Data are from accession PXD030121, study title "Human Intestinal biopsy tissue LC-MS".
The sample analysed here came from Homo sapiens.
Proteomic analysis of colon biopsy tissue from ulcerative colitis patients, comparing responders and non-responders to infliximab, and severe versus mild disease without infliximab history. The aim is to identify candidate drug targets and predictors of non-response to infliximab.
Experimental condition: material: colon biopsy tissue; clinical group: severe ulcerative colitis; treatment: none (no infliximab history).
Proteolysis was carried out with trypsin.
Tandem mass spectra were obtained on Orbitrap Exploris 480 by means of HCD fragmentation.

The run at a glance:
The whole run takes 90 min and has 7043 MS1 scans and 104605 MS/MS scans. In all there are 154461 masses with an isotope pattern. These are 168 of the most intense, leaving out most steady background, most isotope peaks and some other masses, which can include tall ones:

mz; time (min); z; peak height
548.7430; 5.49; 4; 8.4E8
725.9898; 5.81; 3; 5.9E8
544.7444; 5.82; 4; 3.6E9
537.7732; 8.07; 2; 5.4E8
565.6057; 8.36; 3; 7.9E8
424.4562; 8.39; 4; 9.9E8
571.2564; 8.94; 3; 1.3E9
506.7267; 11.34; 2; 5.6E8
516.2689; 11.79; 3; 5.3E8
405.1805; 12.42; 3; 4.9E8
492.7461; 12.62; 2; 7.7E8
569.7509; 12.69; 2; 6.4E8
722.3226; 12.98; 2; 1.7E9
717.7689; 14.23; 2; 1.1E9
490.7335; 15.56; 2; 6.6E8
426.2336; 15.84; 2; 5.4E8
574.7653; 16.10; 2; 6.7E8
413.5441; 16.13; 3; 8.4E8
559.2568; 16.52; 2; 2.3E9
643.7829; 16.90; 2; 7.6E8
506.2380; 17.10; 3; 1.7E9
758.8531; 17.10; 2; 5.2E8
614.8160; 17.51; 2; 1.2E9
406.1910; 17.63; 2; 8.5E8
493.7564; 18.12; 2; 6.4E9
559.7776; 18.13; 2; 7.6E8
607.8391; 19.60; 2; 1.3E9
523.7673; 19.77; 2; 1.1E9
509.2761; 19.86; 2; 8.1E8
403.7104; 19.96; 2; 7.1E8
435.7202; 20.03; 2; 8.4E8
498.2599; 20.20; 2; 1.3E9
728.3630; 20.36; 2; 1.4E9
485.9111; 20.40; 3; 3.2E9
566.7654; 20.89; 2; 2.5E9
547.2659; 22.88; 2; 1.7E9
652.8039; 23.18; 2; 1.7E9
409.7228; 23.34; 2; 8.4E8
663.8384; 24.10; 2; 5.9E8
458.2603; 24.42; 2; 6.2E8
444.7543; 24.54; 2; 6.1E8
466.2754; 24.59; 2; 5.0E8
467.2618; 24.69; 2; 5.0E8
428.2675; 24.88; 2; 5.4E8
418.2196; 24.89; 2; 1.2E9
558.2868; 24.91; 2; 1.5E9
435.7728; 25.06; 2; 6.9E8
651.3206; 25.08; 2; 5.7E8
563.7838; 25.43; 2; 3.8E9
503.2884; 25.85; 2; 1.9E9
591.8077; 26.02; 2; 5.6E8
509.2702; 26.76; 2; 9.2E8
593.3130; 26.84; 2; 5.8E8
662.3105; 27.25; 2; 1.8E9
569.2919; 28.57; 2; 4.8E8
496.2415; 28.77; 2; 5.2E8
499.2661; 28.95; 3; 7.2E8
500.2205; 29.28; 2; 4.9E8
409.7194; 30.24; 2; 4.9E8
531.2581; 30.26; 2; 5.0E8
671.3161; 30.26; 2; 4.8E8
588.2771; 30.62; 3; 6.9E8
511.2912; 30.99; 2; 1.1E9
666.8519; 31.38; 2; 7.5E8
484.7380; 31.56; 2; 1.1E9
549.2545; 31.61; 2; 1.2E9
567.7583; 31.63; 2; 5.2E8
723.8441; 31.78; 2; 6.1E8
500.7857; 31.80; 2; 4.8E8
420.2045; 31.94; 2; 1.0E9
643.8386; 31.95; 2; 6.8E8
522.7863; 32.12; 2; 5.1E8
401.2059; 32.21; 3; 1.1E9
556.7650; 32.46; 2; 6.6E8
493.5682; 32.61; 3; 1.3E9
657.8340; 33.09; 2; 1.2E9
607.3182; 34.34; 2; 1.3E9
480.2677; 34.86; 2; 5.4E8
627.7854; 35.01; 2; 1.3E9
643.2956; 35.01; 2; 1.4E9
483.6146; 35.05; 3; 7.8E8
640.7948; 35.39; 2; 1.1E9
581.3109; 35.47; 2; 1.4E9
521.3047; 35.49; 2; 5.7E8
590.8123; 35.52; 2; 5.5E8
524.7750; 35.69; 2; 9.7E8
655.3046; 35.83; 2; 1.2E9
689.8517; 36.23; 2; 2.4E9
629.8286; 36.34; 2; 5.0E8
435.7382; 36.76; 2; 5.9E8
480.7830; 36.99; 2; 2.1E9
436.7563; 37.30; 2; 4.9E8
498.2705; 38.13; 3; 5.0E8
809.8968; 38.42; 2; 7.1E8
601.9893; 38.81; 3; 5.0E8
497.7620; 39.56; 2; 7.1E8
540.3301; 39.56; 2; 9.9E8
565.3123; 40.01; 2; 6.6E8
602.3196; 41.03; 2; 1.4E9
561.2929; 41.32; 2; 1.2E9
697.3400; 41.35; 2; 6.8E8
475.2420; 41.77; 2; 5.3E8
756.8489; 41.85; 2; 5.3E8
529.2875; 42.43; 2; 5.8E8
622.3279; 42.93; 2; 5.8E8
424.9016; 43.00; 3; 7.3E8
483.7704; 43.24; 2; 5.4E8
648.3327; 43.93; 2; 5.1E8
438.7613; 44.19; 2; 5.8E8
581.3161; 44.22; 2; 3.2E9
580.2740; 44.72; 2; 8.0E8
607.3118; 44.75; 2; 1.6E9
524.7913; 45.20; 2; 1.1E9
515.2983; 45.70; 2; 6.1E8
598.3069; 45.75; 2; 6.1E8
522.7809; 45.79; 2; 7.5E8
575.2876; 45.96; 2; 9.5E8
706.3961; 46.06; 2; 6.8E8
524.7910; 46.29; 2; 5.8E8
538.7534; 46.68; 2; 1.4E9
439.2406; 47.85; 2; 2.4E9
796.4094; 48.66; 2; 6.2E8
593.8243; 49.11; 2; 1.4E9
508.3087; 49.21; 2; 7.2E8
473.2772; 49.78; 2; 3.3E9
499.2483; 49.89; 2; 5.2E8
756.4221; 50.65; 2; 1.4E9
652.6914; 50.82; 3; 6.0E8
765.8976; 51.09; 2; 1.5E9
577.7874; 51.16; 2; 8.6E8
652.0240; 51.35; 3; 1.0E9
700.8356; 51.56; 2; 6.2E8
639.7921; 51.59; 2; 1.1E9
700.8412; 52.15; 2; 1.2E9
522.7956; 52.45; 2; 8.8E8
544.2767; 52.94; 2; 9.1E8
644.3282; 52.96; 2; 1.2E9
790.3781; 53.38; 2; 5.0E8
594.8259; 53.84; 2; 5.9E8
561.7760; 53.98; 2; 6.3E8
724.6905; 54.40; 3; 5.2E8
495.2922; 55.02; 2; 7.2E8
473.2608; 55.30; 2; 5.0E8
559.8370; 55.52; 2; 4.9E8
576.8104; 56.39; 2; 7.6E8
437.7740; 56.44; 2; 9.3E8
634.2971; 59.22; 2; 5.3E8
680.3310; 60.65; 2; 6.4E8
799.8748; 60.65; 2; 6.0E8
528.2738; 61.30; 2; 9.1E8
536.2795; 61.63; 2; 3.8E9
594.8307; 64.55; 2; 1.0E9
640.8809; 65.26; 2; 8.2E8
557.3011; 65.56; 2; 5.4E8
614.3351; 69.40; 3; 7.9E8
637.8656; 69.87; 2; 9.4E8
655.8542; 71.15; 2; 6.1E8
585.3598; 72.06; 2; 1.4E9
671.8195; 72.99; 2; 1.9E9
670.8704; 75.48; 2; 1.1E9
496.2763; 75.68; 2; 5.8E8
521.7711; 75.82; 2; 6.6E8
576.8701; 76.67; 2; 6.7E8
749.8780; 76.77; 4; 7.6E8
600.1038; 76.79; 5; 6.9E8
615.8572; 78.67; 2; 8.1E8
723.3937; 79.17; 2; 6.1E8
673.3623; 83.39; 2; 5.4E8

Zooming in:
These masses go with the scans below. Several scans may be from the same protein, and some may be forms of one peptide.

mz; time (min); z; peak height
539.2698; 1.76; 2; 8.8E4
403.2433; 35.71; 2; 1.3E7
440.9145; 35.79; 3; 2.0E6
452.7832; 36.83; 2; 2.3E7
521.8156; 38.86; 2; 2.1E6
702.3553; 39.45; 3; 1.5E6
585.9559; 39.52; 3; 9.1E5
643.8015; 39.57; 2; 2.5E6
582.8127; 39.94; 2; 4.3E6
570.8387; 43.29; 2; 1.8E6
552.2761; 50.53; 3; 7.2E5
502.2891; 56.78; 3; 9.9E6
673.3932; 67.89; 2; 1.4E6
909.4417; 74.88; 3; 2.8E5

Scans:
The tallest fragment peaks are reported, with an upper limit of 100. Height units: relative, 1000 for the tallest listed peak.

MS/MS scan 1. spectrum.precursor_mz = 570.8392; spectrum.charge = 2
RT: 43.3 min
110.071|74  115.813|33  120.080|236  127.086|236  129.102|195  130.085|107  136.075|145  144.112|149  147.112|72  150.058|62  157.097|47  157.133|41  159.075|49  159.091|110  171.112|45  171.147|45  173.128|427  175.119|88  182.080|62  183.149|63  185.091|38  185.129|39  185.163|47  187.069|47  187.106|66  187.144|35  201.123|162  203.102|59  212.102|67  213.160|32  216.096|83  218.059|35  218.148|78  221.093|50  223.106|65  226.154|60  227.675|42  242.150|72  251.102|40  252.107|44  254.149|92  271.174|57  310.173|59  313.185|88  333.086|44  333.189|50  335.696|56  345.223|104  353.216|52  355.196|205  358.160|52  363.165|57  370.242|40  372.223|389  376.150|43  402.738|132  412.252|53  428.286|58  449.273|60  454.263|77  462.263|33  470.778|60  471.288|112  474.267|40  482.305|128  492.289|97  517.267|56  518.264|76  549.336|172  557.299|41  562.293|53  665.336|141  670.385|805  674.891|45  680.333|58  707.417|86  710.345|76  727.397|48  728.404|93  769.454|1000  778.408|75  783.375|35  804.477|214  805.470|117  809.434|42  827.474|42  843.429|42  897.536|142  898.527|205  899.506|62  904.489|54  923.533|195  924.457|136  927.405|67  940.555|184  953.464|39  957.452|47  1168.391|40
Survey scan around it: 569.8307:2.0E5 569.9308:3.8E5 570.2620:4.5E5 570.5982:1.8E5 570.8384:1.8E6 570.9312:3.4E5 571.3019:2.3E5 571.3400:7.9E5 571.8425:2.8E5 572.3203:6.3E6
Assignments:
a2+: 173.128
y1+: 175.119
b2+: 201.123
y2-NH3+: 271.174
y6++: 335.696
y3+: 345.223
b3-NH3+: 355.196
internal K(carb)VV: 370.242
b3+: 372.223
b4-NH3+: 454.263
y8-NH3++: 462.263
y8++: 470.778
b4+: 471.288
y4+: 474.267
y6+: 670.385
y7+: 769.454
y8-NH3+: 923.533
y8+: 940.555
Sequence: SLK(carb)VVPEGIR
Reliability: 90%

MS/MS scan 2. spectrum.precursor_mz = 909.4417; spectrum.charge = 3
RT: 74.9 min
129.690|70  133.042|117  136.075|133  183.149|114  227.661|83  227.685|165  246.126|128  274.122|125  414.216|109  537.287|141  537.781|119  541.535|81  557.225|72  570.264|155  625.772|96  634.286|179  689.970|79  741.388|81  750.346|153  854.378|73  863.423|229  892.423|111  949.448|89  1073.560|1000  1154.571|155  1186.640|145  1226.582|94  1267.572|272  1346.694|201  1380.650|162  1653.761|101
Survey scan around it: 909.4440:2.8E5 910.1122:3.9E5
Assignments:
imm. C(cam): 133.042
imm. Y: 136.075
internal IC(cam)-CO: 246.126
internal IC(cam): 274.122
b3+: 414.216
y9++: 537.287
b10++: 570.264
b11-NH3++: 625.772
b11++: 634.286
y6+: 750.346
y7+: 863.423
y9+: 1073.560
y10+: 1186.640
b11+: 1267.572
y11+: 1346.694
b12+: 1380.650
b14+: 1653.761
Sequence: IYHPNVDENGQIC(cam)LPIISSENWK
Reliability: 90%

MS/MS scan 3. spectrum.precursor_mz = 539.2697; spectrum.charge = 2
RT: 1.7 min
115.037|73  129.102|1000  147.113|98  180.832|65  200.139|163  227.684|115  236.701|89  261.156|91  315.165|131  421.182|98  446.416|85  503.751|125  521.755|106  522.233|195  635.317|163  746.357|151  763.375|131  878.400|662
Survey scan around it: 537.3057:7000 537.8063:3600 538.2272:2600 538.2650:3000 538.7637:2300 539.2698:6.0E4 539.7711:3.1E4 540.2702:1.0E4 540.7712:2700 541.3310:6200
Assignments:
y1-H2O+: 129.102
y1+: 147.113
b2+: 200.139
y2+: 261.156
b3+: 315.165
y3+: 421.182
y8++: 503.751
y4+: 522.233
y5+: 635.317
y6+: 763.375
y7+: 878.400
Sequence: AKDQLTC(cam)NK
Reliability: 99%

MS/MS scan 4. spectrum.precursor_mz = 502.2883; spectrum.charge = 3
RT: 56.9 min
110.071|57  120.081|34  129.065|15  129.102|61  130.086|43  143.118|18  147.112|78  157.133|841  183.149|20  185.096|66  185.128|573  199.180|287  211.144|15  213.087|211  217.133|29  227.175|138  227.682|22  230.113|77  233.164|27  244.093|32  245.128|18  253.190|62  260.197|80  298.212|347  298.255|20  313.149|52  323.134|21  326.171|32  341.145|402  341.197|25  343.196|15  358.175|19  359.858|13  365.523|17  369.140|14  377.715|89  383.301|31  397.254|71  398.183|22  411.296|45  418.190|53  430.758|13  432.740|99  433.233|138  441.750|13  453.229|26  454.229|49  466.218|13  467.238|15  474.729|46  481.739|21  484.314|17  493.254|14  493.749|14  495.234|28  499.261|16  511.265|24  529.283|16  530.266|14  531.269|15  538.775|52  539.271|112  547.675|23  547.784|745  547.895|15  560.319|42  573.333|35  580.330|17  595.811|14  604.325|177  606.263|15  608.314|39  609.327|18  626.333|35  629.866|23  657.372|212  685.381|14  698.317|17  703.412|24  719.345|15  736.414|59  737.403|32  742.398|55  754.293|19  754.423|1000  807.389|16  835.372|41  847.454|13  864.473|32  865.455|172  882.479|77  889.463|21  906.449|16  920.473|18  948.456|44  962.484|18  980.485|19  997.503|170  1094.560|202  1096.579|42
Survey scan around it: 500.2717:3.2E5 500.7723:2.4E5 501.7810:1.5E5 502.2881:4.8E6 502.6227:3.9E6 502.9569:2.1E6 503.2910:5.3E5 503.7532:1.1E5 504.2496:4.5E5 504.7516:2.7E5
Assignments:
imm. H: 110.071
y1-H2O+: 129.102
y1-NH3+: 130.086
y1+: 147.112
a2+: 157.133
internal LP-CO: 183.149
b2+: 185.128
internal LL-CO: 199.180
internal LP: 211.144
internal PD: 213.087
internal LL: 227.175
internal DQ: 244.093
y2+: 260.197
b3+: 298.212
internal LPD: 326.171
internal PDQ: 341.145
internal PPY: 358.175
y6++: 377.715
a4+: 383.301
y3+: 397.254
internal PYH: 398.183
b4+: 411.296
y7-NH3++: 433.233
internal LPDQ: 454.229
internal PPYH: 495.234
y8++: 499.261
internal PYHL: 511.265
y9-H2O++: 538.775
y9-NH3++: 539.271
y9++: 547.784
y4+: 560.319
y10-NH3++: 595.811
y10++: 604.325
internal PPYHL: 608.314
y5+: 657.372
internal PDQPPY: 698.317
y6-NH3+: 737.403
y6+: 754.423
y7-NH3+: 865.455
y7+: 882.479
y8-NH3+: 980.485
y8+: 997.503
y9+: 1094.560
Sequence: ALLLPDQPPYHLK
Reliability: 99%

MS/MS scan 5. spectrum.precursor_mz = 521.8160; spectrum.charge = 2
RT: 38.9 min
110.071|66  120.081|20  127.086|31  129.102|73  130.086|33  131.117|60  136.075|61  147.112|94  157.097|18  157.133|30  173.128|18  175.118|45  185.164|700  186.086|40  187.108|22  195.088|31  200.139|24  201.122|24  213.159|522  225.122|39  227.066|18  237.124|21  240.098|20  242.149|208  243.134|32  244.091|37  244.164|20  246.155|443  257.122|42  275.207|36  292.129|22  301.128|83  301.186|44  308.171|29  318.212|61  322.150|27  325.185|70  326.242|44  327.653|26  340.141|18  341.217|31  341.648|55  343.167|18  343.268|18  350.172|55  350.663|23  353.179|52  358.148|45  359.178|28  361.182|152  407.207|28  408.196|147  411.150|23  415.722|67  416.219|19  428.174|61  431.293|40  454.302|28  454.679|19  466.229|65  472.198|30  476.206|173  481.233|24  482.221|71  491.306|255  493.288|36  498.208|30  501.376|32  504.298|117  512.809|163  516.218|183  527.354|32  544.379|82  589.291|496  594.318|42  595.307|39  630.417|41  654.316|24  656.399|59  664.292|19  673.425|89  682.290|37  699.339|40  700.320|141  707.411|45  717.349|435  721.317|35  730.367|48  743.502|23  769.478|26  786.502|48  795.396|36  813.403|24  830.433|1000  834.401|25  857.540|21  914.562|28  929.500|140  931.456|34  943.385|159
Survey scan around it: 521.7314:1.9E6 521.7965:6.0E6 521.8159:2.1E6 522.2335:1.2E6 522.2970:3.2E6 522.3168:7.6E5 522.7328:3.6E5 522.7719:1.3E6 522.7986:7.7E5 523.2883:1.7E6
Assignments:
y1-H2O+: 129.102
y1-NH3+: 130.086
y1+: 147.112
b2+: 186.086
b3-NH3+: 240.098
b3+: 257.122
y2-NH3+: 301.186
y2+: 318.212
b4-NH3+: 353.179
y3+: 431.293
b5-NH3+: 482.221
p-H2O++: 512.809
y4-NH3+: 527.354
y4+: 544.379
b6-H2O+: 594.318
b6-NH3+: 595.307
y5-NH3+: 656.399
y5+: 673.425
b7-H2O+: 707.411
y6-NH3+: 769.478
y6+: 786.502
y7+: 857.540
y8+: 914.562
Sequence: QGALELIK(carb)K
Reliability: 40%

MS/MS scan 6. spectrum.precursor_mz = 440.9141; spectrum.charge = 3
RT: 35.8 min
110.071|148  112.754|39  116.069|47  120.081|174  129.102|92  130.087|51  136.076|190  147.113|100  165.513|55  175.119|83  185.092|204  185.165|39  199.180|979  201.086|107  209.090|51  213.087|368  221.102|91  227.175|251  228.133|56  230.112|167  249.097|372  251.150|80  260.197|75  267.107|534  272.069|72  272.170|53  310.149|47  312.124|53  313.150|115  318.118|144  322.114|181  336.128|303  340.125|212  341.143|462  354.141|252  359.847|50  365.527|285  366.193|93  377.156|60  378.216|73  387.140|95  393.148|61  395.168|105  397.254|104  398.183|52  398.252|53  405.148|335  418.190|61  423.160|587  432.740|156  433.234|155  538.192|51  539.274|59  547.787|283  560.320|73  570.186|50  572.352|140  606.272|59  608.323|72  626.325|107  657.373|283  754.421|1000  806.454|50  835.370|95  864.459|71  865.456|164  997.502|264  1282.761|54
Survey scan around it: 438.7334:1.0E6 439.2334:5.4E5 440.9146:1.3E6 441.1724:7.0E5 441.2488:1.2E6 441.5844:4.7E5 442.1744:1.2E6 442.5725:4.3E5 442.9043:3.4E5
Against scan 4, the neutral mass is about 184.12 Da lighter. Recurring here: that scan's y1+, y2+, y3+, y4+, y5+, y6+, y8+ and y9++. Shifted by that mass: scan 4's b4+ to 227.175 (b2+ here).
Assignments:
imm. H: 110.071
y1-H2O+: 129.102
y1-NH3+: 130.087
imm. Y: 136.076
y1+: 147.113
a2+: 199.180
b2+: 227.175
y2+: 260.197
internal PDQ: 341.143
y9+++: 365.527
y3+: 397.254
internal PYH: 398.183
y7-NH3++: 433.234
y9-NH3++: 539.274
y9++: 547.787
y4+: 560.320
y5+: 657.373
y6+: 754.421
y7-NH3+: 865.456
y8+: 997.502
Sequence: LLPDQPPYHLK
Reliability: 99%

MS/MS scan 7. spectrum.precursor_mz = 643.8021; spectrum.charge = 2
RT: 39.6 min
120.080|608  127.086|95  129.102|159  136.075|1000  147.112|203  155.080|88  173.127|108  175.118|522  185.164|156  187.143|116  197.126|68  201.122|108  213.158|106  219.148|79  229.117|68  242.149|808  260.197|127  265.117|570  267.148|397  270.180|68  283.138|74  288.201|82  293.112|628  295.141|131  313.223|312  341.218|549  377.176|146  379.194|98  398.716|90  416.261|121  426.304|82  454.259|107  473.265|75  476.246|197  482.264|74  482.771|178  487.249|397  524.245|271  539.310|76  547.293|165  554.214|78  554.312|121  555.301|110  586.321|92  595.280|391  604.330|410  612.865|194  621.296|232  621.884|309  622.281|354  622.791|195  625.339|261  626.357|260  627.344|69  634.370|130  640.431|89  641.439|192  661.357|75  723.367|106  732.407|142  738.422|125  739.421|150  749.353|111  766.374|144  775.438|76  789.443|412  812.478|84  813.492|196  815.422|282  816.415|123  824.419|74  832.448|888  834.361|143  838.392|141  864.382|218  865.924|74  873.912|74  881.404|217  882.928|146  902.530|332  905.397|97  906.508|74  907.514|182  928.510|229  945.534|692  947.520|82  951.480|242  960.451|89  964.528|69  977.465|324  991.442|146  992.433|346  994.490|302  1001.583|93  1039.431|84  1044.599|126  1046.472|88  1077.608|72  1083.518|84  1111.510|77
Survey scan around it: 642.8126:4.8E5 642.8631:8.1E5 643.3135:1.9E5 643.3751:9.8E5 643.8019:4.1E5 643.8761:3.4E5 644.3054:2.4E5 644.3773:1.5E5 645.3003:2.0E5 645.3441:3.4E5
Assignments:
imm. F: 120.080
imm. Y: 136.075
y1+: 175.118
a2+: 265.117
b2+: 293.112
y3+: 377.176
y4+: 524.245
y5+: 595.280
y6-NH3+: 749.353
y6+: 766.374
y7-NH3+: 864.382
y7+: 881.404
y8-NH3+: 977.465
y8+: 994.490
Sequence: YELDK(carb)AFSDR
Reliability: 90%

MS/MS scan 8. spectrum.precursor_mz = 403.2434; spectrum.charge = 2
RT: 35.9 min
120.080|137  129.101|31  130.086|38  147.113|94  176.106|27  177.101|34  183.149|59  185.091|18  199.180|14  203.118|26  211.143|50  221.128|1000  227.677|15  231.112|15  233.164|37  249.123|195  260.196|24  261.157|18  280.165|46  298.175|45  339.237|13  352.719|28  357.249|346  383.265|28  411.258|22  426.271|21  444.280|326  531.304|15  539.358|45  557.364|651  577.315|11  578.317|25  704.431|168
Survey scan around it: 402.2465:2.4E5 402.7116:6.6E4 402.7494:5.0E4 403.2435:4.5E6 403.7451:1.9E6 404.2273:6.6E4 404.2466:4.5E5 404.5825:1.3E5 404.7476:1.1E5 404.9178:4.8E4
Assignments:
imm. F: 120.080
y1-H2O+: 129.101
y1-NH3+: 130.086
y1+: 147.113
internal PI-CO: 183.149
internal SP: 185.091
internal PI: 211.143
a2+: 221.128
b2-H2O+: 231.112
internal FI-CO: 233.164
b2+: 249.123
y2+: 260.196
internal FI: 261.157
internal ISP-H2O: 280.165
internal ISP: 298.175
y3-H2O+: 339.237
y6++: 352.719
y3+: 357.249
internal ISPI: 411.258
y4-H2O+: 426.271
y4+: 444.280
y5-H2O+: 539.358
y5+: 557.364
y6+: 704.431
Sequence: TFISPIK
Reliability: 99%

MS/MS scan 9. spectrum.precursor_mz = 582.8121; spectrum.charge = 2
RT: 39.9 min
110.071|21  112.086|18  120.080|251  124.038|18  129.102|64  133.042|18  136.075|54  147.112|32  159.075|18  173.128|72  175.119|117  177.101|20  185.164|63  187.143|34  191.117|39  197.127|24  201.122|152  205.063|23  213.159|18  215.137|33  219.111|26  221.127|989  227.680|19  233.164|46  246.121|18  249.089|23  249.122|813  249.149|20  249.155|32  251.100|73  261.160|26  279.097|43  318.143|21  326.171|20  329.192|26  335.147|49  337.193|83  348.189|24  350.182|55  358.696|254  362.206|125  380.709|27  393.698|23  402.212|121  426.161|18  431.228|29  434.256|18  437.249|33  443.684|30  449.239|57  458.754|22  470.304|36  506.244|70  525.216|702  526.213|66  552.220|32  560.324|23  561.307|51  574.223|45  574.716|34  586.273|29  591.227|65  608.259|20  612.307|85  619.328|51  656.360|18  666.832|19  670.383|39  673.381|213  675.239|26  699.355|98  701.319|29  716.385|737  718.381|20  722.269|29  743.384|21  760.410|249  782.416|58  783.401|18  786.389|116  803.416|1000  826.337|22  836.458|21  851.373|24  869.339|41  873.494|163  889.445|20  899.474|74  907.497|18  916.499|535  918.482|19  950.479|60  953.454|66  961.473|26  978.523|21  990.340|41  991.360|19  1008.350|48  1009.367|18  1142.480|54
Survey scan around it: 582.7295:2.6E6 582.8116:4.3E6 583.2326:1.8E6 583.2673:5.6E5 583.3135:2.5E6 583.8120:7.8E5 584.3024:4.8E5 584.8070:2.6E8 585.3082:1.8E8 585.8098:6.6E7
Relative to scan 8, the neutral mass is about 359.14 Da heavier. Shared peaks include that scan's b2+. Moved by the same mass: that scan's y1+ to 506.244 (y3+ here), y2+ to 619.328 (y4+ here), y3+ to 716.385 (y5+ here), y4+ to 803.416 (y6+ here), y5+ to 916.499 (y7+ here).
Assignments:
imm. R-NH3: 112.086
imm. F: 120.080
imm. C(cam): 133.042
internal IS-CO: 173.128
y1+: 175.119
internal IS: 201.122
a2+: 221.127
internal FI-CO: 233.164
b2+: 249.122
internal FI: 261.160
y2+: 335.147
internal FIS: 348.189
y5-NH3++: 350.182
y5++: 358.696
b3+: 362.206
y6-NH3++: 393.698
y6++: 402.212
b4-H2O+: 431.228
b4+: 449.239
y7++: 458.754
y3+: 506.244
y4+: 619.328
y5-NH3+: 699.355
y5+: 716.385
y6-NH3+: 786.389
y6+: 803.416
y7-NH3+: 899.474
y7+: 916.499
Sequence: TFISPIK(carb)C(cam)R
Reliability: 90%

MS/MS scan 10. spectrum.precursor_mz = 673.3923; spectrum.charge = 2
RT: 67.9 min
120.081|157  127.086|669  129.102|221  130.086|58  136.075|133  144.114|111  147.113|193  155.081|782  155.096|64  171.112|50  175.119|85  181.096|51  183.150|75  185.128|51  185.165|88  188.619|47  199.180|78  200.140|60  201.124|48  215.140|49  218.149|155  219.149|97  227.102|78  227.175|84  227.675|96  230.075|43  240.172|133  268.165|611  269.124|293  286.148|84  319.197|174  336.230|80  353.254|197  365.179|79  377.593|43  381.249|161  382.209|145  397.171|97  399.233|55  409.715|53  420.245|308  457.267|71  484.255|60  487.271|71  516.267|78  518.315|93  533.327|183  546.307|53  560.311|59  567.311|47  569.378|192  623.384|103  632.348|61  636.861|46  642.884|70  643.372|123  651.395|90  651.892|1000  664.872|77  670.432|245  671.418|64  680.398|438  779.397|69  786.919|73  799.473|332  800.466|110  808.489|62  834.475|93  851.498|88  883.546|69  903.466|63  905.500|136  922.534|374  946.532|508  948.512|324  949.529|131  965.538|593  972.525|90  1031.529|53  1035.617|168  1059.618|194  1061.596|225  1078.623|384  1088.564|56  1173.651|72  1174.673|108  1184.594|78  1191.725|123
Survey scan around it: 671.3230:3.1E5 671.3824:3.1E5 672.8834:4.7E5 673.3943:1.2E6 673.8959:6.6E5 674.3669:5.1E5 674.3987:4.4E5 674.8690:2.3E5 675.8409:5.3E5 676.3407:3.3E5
Assignments:
imm. F: 120.081
a2+: 127.086
y1-H2O+: 129.102
y1-NH3+: 130.086
y1+: 147.113
b2+: 155.081
internal LL-CO: 199.180
y2-H2O+: 200.140
y2-NH3+: 201.124
internal LT: 215.140
y2+: 218.149
internal LL: 227.175
a3+: 240.172
b3+: 268.165
internal NK(carb): 286.148
y3+: 319.197
a4+: 353.254
b4+: 381.249
internal LNK(carb): 399.233
y4+: 420.245
y5+: 533.327
y6+: 680.398
y7-NH3+: 834.475
y7+: 851.498
y8-NH3+: 948.512
y8+: 965.538
y9-NH3+: 1061.596
y9+: 1078.623
y10-NH3+: 1174.673
Sequence: GPLLNK(carb)FLTTAK
Reliability: 90%

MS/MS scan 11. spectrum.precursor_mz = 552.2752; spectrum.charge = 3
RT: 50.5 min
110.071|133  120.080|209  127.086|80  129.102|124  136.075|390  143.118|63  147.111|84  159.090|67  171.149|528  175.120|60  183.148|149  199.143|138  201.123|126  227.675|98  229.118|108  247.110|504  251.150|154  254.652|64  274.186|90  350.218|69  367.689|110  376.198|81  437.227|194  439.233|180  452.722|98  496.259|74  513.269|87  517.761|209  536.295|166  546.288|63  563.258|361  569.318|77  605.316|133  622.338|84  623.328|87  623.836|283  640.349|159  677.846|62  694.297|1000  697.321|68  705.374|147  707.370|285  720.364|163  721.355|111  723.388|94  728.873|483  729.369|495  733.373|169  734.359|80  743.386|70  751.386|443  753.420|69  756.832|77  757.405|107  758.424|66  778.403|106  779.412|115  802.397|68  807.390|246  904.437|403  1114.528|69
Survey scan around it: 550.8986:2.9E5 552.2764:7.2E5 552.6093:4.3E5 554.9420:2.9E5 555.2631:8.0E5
Assignments:
imm. H: 110.071
imm. W: 159.090
y1+: 175.120
b2+: 251.150
y2+: 274.186
b6-NH3++: 367.689
b6++: 376.198
b3+: 437.227
y7++: 452.722
b4+: 536.295
y4+: 563.258
b5-H2O+: 605.316
b5+: 623.328
y5+: 694.297
a6+: 723.388
b6-H2O+: 733.373
b6-NH3+: 734.359
b6+: 751.386
y6+: 807.390
y7+: 904.437
Sequence: IHWVSQPLMC(cam)EVR
Reliability: 99%

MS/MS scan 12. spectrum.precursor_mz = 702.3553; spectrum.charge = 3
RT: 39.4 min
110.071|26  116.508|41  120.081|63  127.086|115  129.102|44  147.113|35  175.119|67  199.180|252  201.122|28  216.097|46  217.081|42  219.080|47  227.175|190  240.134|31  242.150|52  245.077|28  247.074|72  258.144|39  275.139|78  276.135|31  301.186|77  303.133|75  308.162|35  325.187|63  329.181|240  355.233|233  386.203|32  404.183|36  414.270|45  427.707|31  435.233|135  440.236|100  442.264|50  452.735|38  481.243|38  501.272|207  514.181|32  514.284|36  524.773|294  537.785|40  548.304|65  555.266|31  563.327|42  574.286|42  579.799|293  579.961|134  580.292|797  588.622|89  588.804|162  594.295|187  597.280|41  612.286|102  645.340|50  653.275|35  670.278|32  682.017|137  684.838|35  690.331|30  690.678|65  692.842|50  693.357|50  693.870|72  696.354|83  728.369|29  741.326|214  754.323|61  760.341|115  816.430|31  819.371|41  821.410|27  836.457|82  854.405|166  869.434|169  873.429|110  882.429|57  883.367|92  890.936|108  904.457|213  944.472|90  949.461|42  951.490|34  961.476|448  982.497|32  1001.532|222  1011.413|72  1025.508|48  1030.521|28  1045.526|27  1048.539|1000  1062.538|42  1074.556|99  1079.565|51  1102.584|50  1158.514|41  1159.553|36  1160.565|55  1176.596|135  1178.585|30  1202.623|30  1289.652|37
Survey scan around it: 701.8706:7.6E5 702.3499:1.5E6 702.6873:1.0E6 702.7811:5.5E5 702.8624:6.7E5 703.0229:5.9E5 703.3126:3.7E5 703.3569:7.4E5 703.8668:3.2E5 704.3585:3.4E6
Assignments: -
Sequence: no peptide assigned

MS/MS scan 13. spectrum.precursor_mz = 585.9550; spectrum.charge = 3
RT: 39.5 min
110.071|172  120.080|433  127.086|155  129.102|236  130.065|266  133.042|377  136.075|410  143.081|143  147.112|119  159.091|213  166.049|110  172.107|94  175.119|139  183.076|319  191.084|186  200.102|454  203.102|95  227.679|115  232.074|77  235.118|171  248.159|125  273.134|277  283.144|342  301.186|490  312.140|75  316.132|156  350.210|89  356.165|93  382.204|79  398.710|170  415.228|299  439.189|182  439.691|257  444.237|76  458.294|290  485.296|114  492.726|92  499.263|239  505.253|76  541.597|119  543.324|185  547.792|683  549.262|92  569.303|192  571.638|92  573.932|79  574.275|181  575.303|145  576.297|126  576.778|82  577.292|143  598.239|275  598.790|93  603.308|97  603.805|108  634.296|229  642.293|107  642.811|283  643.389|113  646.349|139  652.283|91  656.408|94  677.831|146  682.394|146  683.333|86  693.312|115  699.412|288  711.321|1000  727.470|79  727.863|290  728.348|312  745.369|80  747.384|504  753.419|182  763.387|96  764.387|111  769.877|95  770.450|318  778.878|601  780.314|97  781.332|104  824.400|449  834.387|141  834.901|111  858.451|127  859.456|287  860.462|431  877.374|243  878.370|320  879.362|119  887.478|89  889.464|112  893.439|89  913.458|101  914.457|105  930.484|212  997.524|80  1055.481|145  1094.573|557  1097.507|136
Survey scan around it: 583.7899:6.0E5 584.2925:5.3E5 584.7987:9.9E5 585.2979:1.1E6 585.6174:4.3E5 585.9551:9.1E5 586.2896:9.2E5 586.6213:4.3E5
Assignments:
imm. H: 110.071
imm. C(cam): 133.042
a2+: 172.107
y1+: 175.119
b2-NH3+: 183.076
b2+: 200.102
b8-H2O++: 439.691
y8++: 499.263
y4+: 505.253
y9++: 547.792
y10-H2O++: 603.308
y10-H2O++ isotope: 603.805
y5+: 634.296
y11++: 677.831
y12++: 728.348
y6+: 747.384
y13-H2O++: 769.877
y13++: 778.878
y14-NH3++: 834.387
y7+: 860.462
b8-H2O+: 878.370
b8-NH3+: 879.362
y8+: 997.524
y9+: 1094.573
Sequence: AQTTMEPHLLEAC(cam)VR
Reliability: 99%

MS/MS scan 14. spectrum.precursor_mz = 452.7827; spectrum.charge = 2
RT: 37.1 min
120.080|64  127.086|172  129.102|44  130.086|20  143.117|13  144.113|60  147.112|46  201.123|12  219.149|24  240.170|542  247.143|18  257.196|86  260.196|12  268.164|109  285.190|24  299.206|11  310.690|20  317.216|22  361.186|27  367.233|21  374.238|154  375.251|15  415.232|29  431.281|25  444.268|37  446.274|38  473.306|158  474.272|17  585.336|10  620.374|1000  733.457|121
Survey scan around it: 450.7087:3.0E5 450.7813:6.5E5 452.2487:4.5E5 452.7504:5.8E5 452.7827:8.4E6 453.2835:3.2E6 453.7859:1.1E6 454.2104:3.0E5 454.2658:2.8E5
Assignments:
imm. F: 120.080
y1-H2O+: 129.102
y1-NH3+: 130.086
y1+: 147.112
internal VF-CO: 219.149
internal VF: 247.143
a3+: 257.196
b3-NH3+: 268.164
b3+: 285.190
y5++: 310.690
y3+: 374.238
b4-NH3+: 415.232
p-NH3++: 444.268
y4+: 473.306
internal FVLN: 474.272
y5+: 620.374
Sequence: KGVFVLNK
Reliability: 95%

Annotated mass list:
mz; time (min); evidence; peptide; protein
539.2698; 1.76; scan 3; AKDQLTC(cam)NK; C3
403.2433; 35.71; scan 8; TFISPIK; C3
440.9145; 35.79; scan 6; LLPDQPPYHLK; UBE2L6
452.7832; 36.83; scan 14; KGVFVLNK; C3
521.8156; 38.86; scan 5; QGALELIK(carb)K (only a guess); C3, if the peptide is right
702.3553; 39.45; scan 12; no label; -
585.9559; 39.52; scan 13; AQTTMEPHLLEAC(cam)VR; QARS1
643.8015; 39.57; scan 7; YELDK(carb)AFSDR; C3
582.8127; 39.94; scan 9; TFISPIK(carb)C(cam)R; C3
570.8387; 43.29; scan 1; SLK(carb)VVPEGIR; C3
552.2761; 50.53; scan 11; IHWVSQPLMC(cam)EVR; QARS1
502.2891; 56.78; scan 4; ALLLPDQPPYHLK; UBE2L6
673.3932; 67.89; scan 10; GPLLNK(carb)FLTTAK; C3
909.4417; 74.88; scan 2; IYHPNVDENGQIC(cam)LPIISSENWK; UBE2L6

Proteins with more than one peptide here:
- Scans 1, 3, 7, 8, 9, 10 and 14: 7 peptides of Complement C3 (C3, P01024). These scans cover residues 600-607, 928-937, 1204-1215, 1352-1360, 1432-1441 and 1583-1591 of its 1663 residues. Scan 5 may belong here too.
- Scans 2, 4 and 6: 3 peptides of Ubiquitin/ISG15-conjugating enzyme E2 L6 (UBE2L6, O14933). These scans cover residues 37-49 and 74-96 of its 153 residues.
- Scans 11 and 13: 2 peptides of Glutamine--tRNA ligase (QARS1, P47897). These scans cover residues 544-558 and 678-690 of its 775 residues.